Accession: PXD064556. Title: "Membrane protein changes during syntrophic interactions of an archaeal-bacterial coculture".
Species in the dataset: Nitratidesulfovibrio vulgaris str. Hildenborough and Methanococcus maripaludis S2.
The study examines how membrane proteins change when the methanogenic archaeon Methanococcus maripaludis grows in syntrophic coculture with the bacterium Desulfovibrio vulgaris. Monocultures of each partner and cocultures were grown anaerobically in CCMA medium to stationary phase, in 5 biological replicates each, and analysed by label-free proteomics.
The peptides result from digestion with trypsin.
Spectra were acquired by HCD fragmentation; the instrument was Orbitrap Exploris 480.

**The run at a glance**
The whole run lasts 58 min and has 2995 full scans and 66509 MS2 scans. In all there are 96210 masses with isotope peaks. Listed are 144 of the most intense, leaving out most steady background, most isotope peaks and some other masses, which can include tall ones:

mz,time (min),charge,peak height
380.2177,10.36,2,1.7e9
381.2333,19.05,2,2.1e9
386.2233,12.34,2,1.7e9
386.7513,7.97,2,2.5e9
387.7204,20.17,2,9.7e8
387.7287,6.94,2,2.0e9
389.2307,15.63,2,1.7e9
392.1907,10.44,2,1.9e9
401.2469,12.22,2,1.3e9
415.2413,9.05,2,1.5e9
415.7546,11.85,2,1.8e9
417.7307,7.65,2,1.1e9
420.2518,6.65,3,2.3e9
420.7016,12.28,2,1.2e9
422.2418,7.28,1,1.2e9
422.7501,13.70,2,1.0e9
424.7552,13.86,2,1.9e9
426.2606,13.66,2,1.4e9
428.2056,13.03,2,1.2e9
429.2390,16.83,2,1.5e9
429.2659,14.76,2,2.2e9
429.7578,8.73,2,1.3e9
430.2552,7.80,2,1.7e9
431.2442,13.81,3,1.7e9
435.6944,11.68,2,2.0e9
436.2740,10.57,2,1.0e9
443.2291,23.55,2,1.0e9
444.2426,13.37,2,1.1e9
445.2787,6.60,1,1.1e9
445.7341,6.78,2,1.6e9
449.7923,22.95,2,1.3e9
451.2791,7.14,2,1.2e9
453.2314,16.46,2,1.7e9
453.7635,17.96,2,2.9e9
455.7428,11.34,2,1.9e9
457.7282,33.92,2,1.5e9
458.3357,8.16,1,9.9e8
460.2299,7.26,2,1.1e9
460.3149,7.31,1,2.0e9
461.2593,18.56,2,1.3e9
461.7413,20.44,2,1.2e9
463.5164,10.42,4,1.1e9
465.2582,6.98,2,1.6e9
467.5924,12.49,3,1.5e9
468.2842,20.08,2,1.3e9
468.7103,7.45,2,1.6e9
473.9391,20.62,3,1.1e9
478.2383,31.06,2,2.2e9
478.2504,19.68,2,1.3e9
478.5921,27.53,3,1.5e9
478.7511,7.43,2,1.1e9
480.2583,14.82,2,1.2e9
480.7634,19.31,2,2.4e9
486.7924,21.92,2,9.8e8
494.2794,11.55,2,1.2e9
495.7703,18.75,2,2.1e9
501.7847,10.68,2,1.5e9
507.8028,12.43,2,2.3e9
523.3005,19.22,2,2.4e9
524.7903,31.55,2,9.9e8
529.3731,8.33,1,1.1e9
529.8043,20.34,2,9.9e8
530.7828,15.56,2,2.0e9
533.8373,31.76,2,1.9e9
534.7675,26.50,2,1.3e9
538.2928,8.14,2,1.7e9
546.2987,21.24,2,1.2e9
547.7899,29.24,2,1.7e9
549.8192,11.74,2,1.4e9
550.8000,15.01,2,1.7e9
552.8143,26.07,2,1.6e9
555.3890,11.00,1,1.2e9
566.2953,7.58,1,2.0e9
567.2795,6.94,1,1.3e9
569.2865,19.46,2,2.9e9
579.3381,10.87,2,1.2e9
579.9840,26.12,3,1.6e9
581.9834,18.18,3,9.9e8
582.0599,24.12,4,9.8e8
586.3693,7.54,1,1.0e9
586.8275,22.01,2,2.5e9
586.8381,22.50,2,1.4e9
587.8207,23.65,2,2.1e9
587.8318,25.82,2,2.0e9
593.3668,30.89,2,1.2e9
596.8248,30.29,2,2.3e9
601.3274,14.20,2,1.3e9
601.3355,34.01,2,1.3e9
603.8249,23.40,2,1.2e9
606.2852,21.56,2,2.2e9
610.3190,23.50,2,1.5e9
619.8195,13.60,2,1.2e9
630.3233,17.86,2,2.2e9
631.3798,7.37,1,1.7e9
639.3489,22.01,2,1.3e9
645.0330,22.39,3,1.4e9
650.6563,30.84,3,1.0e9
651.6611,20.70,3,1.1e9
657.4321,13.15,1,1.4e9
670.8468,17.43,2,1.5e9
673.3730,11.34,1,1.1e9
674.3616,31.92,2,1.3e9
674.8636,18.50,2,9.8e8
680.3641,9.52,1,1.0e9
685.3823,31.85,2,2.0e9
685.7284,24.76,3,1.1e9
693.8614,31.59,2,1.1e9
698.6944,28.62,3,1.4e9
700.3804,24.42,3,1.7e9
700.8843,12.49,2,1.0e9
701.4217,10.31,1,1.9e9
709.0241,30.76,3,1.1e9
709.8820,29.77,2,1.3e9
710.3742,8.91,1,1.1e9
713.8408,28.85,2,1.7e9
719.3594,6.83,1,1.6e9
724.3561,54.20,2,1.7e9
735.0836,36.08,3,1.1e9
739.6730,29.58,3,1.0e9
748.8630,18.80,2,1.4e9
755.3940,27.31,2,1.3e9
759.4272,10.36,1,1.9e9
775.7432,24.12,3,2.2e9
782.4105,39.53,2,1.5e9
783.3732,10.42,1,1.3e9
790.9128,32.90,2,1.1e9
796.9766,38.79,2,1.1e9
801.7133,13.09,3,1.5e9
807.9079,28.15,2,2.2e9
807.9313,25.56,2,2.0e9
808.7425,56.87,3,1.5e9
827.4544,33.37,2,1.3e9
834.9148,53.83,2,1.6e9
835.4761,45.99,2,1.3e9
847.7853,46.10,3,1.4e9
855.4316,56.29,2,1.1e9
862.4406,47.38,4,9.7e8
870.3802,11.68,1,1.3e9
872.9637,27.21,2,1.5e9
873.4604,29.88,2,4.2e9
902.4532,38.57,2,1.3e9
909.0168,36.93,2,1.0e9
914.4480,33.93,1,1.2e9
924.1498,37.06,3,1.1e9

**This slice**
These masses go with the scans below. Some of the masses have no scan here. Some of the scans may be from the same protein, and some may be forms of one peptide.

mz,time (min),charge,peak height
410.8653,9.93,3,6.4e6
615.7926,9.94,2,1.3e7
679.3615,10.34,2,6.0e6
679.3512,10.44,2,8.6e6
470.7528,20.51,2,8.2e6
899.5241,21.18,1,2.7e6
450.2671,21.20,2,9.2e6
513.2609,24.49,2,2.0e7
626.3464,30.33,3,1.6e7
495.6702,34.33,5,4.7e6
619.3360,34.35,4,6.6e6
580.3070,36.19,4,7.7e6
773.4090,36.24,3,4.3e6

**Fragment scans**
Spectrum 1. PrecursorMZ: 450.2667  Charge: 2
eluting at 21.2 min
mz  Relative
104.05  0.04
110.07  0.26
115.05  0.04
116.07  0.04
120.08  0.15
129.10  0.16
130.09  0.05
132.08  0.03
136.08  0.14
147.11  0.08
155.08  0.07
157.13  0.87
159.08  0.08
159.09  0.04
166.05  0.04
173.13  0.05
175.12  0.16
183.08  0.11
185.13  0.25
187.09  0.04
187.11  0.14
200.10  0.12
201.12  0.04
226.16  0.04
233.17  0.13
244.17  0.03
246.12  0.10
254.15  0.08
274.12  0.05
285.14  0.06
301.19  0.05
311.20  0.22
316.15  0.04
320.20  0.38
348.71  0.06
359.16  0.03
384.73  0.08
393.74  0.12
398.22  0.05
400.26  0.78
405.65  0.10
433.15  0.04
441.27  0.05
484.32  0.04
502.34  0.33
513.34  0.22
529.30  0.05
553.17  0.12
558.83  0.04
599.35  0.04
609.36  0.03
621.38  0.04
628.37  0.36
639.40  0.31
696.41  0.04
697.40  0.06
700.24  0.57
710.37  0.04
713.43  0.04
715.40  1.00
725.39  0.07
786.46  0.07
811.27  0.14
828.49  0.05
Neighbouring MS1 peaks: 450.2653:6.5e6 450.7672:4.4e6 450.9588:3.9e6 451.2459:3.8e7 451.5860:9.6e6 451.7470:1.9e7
Leading candidate: ALSDIPGVK
Confidence in the match: 99%
Labelled peaks: 129.10 = y1-H2O+ | 130.09 = y1-NH3+ | 147.11 = y1+ | 155.08 = internal-PG | 157.13 = a2+ | 173.13 = internal-LS-CO | 185.13 = b2+ | 201.12 = internal-LS | 244.17 = a3+ | 254.15 = b3-H2O+ | 316.15 = internal-LSD | 400.26 = y4+ | 513.34 = y5+ | 628.37 = y6+ | 715.40 = y7+ | 828.49 = y8+
Likely co-fragmented peptide: LFHTLLR/2 at m/z 450.28, with 175.12 = y1+ | 398.22 = b3+ | 502.34 = y4+ | 639.40 = y5+ | 786.46 = y6+

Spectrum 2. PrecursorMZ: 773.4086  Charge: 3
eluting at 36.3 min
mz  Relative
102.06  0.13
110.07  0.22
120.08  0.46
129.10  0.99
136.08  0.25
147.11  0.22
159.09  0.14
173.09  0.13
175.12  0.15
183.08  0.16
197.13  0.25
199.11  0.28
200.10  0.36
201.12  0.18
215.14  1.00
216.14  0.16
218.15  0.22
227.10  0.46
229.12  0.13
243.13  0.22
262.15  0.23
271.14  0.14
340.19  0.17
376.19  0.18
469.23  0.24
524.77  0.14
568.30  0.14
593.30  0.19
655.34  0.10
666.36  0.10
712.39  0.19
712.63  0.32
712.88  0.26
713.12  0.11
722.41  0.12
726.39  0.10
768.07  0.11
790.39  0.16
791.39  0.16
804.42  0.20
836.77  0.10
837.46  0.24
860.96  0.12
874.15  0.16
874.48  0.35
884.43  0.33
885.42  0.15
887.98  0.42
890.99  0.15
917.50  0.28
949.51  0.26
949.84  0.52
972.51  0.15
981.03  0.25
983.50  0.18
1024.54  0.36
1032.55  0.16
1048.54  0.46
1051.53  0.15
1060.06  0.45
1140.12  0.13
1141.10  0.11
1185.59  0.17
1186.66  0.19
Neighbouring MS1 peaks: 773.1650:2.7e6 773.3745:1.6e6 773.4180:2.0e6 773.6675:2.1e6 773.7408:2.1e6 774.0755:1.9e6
Leading candidate: AQASWTETASVDIEKVKDAIR
Confidence in the match: 90%
Labelled peaks: 102.06 = imm(E) | 159.09 = imm(W) | 175.12 = y1+ | 183.08 = b2-NH3+ | 200.10 = b2+ | 271.14 = b3+ | 722.41 = y13++ | 837.46 = y15++ | 887.98 = y16++ | 972.51 = y17-NH3++ | 981.03 = y17++ | 1024.54 = y18++ | 1060.06 = y19++

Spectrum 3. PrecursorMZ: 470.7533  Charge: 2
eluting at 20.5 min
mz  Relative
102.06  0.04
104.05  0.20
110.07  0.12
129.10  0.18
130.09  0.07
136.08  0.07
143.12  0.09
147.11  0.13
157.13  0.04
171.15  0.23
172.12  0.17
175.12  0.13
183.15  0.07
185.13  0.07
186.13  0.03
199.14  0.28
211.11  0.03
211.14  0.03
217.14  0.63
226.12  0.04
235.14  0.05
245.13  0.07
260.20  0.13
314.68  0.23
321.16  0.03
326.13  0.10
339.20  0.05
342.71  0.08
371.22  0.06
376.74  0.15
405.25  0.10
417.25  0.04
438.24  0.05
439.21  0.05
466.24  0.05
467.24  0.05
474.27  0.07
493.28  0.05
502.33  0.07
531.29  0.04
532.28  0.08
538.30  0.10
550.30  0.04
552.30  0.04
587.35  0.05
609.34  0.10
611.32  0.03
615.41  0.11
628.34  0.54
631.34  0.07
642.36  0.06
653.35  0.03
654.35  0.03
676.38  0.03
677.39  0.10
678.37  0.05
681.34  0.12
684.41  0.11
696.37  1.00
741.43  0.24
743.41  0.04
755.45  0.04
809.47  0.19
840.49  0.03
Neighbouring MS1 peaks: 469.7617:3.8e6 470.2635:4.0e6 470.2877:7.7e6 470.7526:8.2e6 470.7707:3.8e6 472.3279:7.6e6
Leading candidate: MISASIYR
Confidence in the match: 99%
Labelled peaks: 104.05 = imm(M) | 136.08 = imm(Y) | 175.12 = y1+ | 217.14 = a2+ | 245.13 = b2+ | 321.16 = y2-NH3+ | 538.30 = y4+ | 609.34 = y5+ | 696.37 = y6+
Likely co-fragmented peptide: MGHLLELK/2 at m/z 470.77, with 147.11 = y1+ | 260.20 = y2+ | 326.13 = b3+ | 439.21 = b4+ | 502.33 = y4+ | 552.30 = b5+ | 615.41 = y5+ | 681.34 = b6+

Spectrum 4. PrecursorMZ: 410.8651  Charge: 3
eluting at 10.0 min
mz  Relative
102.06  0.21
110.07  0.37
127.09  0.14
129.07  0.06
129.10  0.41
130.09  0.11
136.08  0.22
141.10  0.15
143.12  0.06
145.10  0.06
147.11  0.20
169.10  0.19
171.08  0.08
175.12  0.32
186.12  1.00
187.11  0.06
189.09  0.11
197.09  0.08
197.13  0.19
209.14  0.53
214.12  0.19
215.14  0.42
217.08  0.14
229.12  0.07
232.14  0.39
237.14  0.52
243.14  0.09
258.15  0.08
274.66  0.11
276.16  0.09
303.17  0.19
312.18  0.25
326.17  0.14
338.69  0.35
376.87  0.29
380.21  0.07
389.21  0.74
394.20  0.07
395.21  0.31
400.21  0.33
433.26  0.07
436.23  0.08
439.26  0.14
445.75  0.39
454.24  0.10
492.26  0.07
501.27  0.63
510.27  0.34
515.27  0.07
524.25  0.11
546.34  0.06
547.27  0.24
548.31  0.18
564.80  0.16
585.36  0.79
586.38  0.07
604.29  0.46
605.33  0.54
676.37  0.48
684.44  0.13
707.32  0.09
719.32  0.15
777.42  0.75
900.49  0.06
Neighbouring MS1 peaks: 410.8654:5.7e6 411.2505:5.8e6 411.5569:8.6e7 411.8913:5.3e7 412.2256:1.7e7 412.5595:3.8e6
Leading candidate: VKDYSNEYGR
Confidence in the match: 90%
Labelled peaks: 102.06 = imm(E) | 136.08 = imm(Y) | 175.12 = y1+ | 232.14 = y2+ | 326.17 = b3-NH3+ | 395.21 = y3+ | 524.25 = y4+ | 707.32 = y6-H2O+
Likely co-fragmented peptide: NVEITAGHVHR/3 at m/z 411.56, with 214.12 = b2+ | 312.18 = y2+ | 548.31 = y4+ | 605.33 = y5+ | 676.37 = y6+ | 777.42 = y7+

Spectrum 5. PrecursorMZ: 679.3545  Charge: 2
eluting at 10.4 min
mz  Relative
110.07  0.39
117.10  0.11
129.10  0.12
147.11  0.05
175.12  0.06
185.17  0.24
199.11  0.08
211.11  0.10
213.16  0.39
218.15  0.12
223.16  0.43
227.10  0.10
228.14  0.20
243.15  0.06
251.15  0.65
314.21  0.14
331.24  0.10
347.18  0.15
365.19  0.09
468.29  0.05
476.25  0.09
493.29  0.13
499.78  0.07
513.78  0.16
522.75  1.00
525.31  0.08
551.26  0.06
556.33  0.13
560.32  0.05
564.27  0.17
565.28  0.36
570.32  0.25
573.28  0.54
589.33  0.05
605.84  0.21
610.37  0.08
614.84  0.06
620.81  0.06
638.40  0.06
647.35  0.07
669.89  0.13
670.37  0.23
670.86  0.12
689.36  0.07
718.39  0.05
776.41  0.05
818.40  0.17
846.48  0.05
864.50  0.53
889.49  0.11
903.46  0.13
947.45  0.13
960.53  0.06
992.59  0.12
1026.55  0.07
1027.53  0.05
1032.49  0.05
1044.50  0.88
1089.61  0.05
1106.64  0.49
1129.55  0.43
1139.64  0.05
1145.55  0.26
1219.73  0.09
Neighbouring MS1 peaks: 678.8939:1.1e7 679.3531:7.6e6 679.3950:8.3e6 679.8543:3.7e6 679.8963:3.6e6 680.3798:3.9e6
Leading candidate: VLTPEEEEQKR
Confidence in the match: 99%
Labelled peaks: 175.12 = y1+ | 185.17 = a2+ | 213.16 = b2+ | 314.21 = b3+ | 522.75 = y8++ | 560.32 = y4+ | 564.27 = y9-H2O++ | 573.28 = y9++ | 620.81 = y10-H2O++ | 689.36 = y5+ | 818.40 = y6+ | 947.45 = y7+ | 1044.50 = y8+ | 1145.55 = y9+
Likely co-fragmented peptide: HLNKPEIGHLAK/2 at m/z 678.89, with 147.11 = y1+ | 218.15 = y2+ | 251.15 = b2+ | 331.24 = y3+ | 365.19 = b3+ | 468.29 = y4+ | 493.29 = b4+ | 525.31 = y5+ | 638.40 = y6+ | 864.50 = y8+ | 889.49 = b8+ | 992.59 = y9+ | 1026.55 = b9+ | 1106.64 = y10+ | 1139.64 = b10+ | 1219.73 = y11+

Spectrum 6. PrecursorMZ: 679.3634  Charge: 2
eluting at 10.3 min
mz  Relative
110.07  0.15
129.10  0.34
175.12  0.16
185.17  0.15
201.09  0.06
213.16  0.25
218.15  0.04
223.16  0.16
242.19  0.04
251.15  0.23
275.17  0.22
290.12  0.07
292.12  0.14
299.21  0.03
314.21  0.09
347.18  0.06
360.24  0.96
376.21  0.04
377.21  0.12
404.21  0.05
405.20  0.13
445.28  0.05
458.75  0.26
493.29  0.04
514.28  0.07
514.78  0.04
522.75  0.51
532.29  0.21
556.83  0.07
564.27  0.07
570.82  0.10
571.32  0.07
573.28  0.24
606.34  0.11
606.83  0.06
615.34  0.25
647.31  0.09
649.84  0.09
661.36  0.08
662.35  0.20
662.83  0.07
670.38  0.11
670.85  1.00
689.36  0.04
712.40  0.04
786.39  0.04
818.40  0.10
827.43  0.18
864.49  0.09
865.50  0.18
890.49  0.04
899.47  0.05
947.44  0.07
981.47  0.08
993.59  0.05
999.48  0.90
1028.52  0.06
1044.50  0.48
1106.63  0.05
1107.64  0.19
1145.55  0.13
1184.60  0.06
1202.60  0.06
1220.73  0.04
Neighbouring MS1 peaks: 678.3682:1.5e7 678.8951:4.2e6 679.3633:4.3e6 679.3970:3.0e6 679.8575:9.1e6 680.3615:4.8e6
Same precursor as scan 5 and at about the same time. Shared peaks include scan 5's y1+, y5+, y6+, y7+, y8+, y8++, y9+ and y9++.
Leading candidate: VLTPEEEEQKR
Confidence in the match: 90%
Labelled peaks: 175.12 = y1+ | 185.17 = a2+ | 213.16 = b2+ | 314.21 = b3+ | 522.75 = y8++ | 564.27 = y9-H2O++ | 573.28 = y9++ | 689.36 = y5+ | 818.40 = y6+ | 947.44 = y7+ | 1044.50 = y8+ | 1145.55 = y9+

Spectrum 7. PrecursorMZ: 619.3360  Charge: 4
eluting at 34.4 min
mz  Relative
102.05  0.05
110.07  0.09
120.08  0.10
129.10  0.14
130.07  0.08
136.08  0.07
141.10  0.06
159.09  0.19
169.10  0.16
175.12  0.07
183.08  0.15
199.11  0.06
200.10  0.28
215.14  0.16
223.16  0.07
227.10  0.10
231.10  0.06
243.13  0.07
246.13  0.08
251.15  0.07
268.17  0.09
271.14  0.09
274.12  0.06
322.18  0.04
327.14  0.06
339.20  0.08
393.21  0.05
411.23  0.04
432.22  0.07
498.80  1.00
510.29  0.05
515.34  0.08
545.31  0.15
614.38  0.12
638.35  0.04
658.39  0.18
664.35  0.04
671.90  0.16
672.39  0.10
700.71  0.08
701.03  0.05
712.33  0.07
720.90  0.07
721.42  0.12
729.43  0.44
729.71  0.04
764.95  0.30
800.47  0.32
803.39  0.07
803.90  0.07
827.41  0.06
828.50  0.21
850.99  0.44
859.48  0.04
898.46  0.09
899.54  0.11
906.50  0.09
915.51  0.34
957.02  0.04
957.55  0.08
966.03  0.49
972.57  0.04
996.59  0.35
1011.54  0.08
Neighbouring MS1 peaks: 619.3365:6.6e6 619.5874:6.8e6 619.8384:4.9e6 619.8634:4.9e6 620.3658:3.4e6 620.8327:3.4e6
Compared with scan 2, the neutral mass is about 156.11 Da heavier. Recurring here: that scan's b2+, b3+ and y1+. Shifted by that mass, divided by the ion's charge: scan 2's y13++ to 800.47 (y14++ here), y15++ to 915.51 (y16++ here), y16++ to 966.03 (y17++ here).
Leading candidate: AQASWTETASVDIEKVKDAIRR
Confidence in the match: 99%
Labelled peaks: 102.05 = imm(E) | 159.09 = imm(W) | 175.12 = y1+ | 183.08 = b2-NH3+ | 200.10 = b2+ | 271.14 = b3+ | 515.34 = y4+ | 614.38 = y10++ | 671.90 = y11++ | 721.42 = y12++ | 764.95 = y13++ | 800.47 = y14++ | 850.99 = y15++ | 906.50 = y16-H2O++ | 915.51 = y16++ | 957.02 = y17-H2O++ | 966.03 = y17++
Likely co-fragmented peptide: ELPAVAILQER/2 at m/z 619.86, with 243.13 = b2+ | 411.23 = b4+ | 510.29 = b5+ | 545.31 = y4+ | 658.39 = y5+ | 729.43 = y6+ | 828.50 = y7+ | 899.54 = y8+ | 996.59 = y9+

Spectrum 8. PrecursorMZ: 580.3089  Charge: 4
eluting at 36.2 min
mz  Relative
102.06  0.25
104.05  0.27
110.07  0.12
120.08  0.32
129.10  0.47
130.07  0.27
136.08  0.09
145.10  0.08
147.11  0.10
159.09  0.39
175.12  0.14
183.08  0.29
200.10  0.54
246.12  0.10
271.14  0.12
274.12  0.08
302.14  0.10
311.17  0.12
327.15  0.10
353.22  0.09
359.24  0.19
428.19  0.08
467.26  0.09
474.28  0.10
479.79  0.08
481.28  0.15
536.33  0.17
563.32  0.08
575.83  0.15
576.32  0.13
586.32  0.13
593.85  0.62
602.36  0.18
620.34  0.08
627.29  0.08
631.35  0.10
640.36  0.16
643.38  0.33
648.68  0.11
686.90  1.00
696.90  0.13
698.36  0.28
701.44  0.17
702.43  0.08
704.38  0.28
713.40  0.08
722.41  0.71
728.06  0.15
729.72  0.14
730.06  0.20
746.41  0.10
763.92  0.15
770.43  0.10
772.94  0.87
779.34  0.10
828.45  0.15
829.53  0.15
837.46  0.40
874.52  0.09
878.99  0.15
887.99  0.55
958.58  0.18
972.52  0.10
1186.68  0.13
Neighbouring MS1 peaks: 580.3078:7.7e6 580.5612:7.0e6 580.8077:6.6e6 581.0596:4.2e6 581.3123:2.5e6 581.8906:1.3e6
Same neutral mass as scan 2, in a different charge state and at about the same time. Recurring here: scan 2's b2+, b3+, y1+, y13++, y15++ and y16++.
Leading candidate: AQASWTETASVDIEKVKDAIR
Confidence in the match: 99%
Labelled peaks: 102.06 = imm(E) | 159.09 = imm(W) | 175.12 = y1+ | 183.08 = b2-NH3+ | 200.10 = b2+ | 246.12 = internal-SW-CO | 271.14 = b3+ | 274.12 = internal-SW | 302.14 = internal-ETA | 359.24 = y3+ | 474.28 = y4+ | 479.79 = y8++ | 536.33 = y9++ | 593.85 = y10++ | 602.36 = y5+ | 627.29 = b6-H2O+ | 643.38 = y11++ | 686.90 = y12++ | 713.40 = y13-H2O++ | 722.41 = y13++ | 772.94 = y14++ | 828.45 = y15-H2O++ | 829.53 = y7+ | 837.46 = y15++ | 878.99 = y16-H2O++ | 887.99 = y16++ | 958.58 = y8+ | 972.52 = y17-NH3++ | 1186.68 = y10+

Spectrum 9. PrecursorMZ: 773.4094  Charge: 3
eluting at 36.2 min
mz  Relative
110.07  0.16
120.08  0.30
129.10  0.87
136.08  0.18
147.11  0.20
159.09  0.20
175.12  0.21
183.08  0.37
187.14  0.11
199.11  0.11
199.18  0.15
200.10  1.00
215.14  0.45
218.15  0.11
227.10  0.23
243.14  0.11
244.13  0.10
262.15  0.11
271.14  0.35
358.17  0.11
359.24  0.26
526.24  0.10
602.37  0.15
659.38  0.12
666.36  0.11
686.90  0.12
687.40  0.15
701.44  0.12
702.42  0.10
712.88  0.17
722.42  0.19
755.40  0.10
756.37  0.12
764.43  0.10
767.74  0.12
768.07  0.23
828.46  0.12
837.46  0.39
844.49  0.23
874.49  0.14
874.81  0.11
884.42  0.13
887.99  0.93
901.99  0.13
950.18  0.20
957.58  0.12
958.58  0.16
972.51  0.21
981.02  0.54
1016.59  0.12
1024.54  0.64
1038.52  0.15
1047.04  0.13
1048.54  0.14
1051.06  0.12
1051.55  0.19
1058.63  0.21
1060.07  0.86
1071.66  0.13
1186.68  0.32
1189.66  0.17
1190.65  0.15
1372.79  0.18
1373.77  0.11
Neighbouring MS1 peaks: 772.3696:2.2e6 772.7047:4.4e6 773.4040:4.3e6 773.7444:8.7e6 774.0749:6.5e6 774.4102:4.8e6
Same neutral mass as scan 8, in a different charge state and at about the same time. Shared peaks include that scan's y3+, y5+, y8+, y10+, y12++, y13++, y15++ and y16++.
Leading candidate: AQASWTETASVDIEKVKDAIR
Confidence in the match: 99%
Labelled peaks: 159.09 = imm(W) | 175.12 = y1+ | 183.08 = b2-NH3+ | 200.10 = b2+ | 215.14 = internal-IE-CO | 243.14 = internal-IE | 271.14 = b3+ | 358.17 = b4+ | 359.24 = y3+ | 526.24 = b5-H2O+ | 602.37 = y5+ | 686.90 = y12++ | 687.40 = y12++ isotope | 701.44 = y6+ | 722.42 = y13++ | 764.43 = y14-NH3++ | 767.74 = precursor-NH3+++ | 768.07 = precursor-NH3+++ isotope | 828.46 = y15-H2O++ | 837.46 = y15++ | 887.99 = y16++ | 958.58 = y8+ | 972.51 = y17-NH3++ | 981.02 = y17++ | 1024.54 = y18++ | 1051.06 = y19-H2O++ | 1051.55 = y19-NH3++ | 1060.07 = y19++ | 1071.66 = y9+ | 1186.68 = y10+ | 1372.79 = y12+

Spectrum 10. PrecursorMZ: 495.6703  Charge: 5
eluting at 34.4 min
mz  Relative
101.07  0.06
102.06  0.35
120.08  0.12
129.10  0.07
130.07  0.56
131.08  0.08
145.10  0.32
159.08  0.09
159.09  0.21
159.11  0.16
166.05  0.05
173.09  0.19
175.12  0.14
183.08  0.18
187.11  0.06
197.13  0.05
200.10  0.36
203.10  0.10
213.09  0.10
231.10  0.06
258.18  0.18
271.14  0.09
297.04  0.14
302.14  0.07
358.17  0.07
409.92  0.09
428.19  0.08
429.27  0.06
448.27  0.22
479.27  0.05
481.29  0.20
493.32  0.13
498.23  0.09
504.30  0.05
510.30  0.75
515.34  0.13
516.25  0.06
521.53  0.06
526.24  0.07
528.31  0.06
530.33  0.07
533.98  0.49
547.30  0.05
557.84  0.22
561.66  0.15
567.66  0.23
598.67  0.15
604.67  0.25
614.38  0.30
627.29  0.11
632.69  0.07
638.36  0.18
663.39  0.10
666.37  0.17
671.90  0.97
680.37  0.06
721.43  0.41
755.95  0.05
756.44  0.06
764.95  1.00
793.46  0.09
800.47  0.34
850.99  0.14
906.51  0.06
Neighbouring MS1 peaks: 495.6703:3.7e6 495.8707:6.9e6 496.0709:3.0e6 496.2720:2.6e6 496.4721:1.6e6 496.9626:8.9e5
The same neutral mass as scan 7, at another charge and at about the same time. Recurring here: scan 7's y1+, y4+, y10++, y11++, y12++, y13++, y14++ and y15++.
Leading candidate: AQASWTETASVDIEKVKDAIRR
Confidence in the match: 99%
Labelled peaks: 101.07 = imm(Q) | 102.06 = imm(E) | 131.08 = internal-AS-CO | 145.10 = internal-TA-CO | 159.08 = internal-AS | 159.09 = imm(W) | 159.11 = internal-SV-CO | 173.09 = internal-TA | 175.12 = y1+ | 183.08 = b2-NH3+ | 187.11 = internal-SV | 200.10 = b2+ | 203.10 = internal-TE-CO | 213.09 = internal-TE-H2O | 231.10 = internal-TE | 258.18 = y4++ | 271.14 = b3+ | 302.14 = internal-ETA | 358.17 = b4+ | 409.92 = y10+++ | 429.27 = y7++ | 448.27 = y11+++ | 481.29 = y12+++ | 493.32 = y8++ | 510.30 = y13+++ | 515.34 = y4+ | 526.24 = b5-H2O+ | 533.98 = y14+++ | 557.84 = y9++ | 567.66 = y15+++ | 614.38 = y10++ | 627.29 = b6-H2O+ | 663.39 = y11-NH3++ | 671.90 = y11++ | 721.43 = y12++ | 755.95 = y13-H2O++ | 756.44 = y13-NH3++ | 764.95 = y13++ | 800.47 = y14++ | 850.99 = y15++ | 906.51 = y16-H2O++

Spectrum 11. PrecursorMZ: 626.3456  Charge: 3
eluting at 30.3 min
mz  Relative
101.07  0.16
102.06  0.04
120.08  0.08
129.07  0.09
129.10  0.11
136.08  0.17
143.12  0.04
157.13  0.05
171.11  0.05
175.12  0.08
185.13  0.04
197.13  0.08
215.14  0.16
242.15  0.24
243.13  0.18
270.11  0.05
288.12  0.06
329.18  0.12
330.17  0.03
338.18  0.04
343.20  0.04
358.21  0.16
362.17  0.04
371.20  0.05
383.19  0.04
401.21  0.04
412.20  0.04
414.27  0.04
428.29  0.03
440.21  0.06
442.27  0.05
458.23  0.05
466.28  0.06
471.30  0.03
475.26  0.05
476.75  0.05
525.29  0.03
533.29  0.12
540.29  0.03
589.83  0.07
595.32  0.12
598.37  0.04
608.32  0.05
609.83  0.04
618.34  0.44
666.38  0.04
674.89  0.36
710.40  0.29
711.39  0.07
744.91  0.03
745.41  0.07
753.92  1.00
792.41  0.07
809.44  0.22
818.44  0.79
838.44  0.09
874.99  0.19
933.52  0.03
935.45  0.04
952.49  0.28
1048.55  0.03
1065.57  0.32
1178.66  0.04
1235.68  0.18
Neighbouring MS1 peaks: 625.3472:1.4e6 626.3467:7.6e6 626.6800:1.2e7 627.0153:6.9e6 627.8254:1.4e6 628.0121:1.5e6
Leading candidate: GALESALGIINKDEKYR
Confidence in the match: 99%
Labelled peaks: 101.07 = a2+ | 102.06 = imm(E) | 129.07 = b2+ | 136.08 = imm(Y) | 143.12 = internal-LG-CO | 157.13 = internal-AL-CO | 171.11 = internal-LG | 175.12 = y1+ | 185.13 = internal-AL | 215.14 = internal-LE-CO | 242.15 = b3+ | 243.13 = internal-LE | 270.11 = internal-ESA-H2O | 288.12 = internal-ESA | 329.18 = internal-SALG | 330.17 = internal-LES | 338.18 = y2+ | 343.20 = a4+ | 371.20 = b4+ | 401.21 = internal-ALES | 440.21 = b5-H2O+ | 458.23 = b5+ | 466.28 = y3+ | 476.75 = y7++ | 533.29 = y8++ | 589.83 = y9++ | 595.32 = y4+ | 609.83 = y10-NH3++ | 618.34 = y10++ | 666.38 = y11-NH3++ | 674.89 = y11++ | 710.40 = y12++ | 744.91 = y13-H2O++ | 745.41 = y13-NH3++ | 753.92 = y13++ | 809.44 = y14-H2O++ | 818.44 = y14++ | 838.44 = y6+ | 874.99 = y15++ | 952.49 = y7+ | 1048.55 = y8-NH3+ | 1065.57 = y8+ | 1178.66 = y9+ | 1235.68 = y10+

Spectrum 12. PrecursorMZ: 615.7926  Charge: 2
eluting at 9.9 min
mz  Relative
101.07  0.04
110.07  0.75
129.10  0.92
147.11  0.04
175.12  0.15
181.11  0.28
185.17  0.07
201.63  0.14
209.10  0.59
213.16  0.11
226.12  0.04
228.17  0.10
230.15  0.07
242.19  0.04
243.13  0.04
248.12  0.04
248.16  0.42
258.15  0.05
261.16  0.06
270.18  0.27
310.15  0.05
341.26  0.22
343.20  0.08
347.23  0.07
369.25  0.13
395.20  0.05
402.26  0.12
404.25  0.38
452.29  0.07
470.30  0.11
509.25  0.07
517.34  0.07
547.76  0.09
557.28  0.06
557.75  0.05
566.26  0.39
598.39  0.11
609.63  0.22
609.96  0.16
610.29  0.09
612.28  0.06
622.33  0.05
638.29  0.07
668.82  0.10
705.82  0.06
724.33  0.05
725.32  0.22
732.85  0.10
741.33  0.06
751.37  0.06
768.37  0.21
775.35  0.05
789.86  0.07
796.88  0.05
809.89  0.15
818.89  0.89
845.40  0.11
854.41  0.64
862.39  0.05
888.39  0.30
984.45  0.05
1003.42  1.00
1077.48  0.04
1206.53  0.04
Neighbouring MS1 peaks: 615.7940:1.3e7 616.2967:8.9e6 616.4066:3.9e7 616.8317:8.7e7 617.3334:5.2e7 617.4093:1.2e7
Leading candidate: VKDYSNEYGR
Confidence in the match: 99%
Labelled peaks: 175.12 = y1+ | 228.17 = b2+ | 343.20 = b3+ | 395.20 = y3+ | 557.75 = y9-NH3++ | 566.26 = y9++ | 638.29 = y5+ | 725.32 = y6+ | 888.39 = y7+ | 1003.42 = y8+

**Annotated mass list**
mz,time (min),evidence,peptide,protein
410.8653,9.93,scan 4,VKDYSNEYGR,Uncharacterized protein (Q726A0)
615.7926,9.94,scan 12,VKDYSNEYGR,Uncharacterized protein (Q726A0)
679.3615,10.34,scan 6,VLTPEEEEQKR,Uncharacterized protein (Q726A0)
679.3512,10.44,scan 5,VLTPEEEEQKR,Uncharacterized protein (Q726A0)
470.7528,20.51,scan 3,MISASIYR,Uncharacterized protein (Q726A0)
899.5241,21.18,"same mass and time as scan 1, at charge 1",ALSDIPGVK,merP
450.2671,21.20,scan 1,ALSDIPGVK,merP
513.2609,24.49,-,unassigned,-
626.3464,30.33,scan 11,GALESALGIINKDEKYR,Uncharacterized protein (Q726A0)
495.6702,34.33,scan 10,AQASWTETASVDIEKVKDAIRR,merP
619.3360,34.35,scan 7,AQASWTETASVDIEKVKDAIRR,merP
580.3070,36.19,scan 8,AQASWTETASVDIEKVKDAIR,merP
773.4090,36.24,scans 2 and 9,AQASWTETASVDIEKVKDAIR,merP

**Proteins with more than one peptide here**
- Scans 1, 2, 7, 8, 9 and 10: 3 peptides of Mercuric transport protein periplasmic component (merP, Q729M5, Nitratidesulfovibrio vulgaris). These scans cover residues 21-29 and 38-59 of its 65 residues.
- Scans 3, 4, 5, 6, 11 and 12: 4 peptides of Uncharacterized protein (DVU_3273, Q726A0, Nitratidesulfovibrio vulgaris). These scans cover residues 1-8, 14-24 and 80-106 of its 130 residues.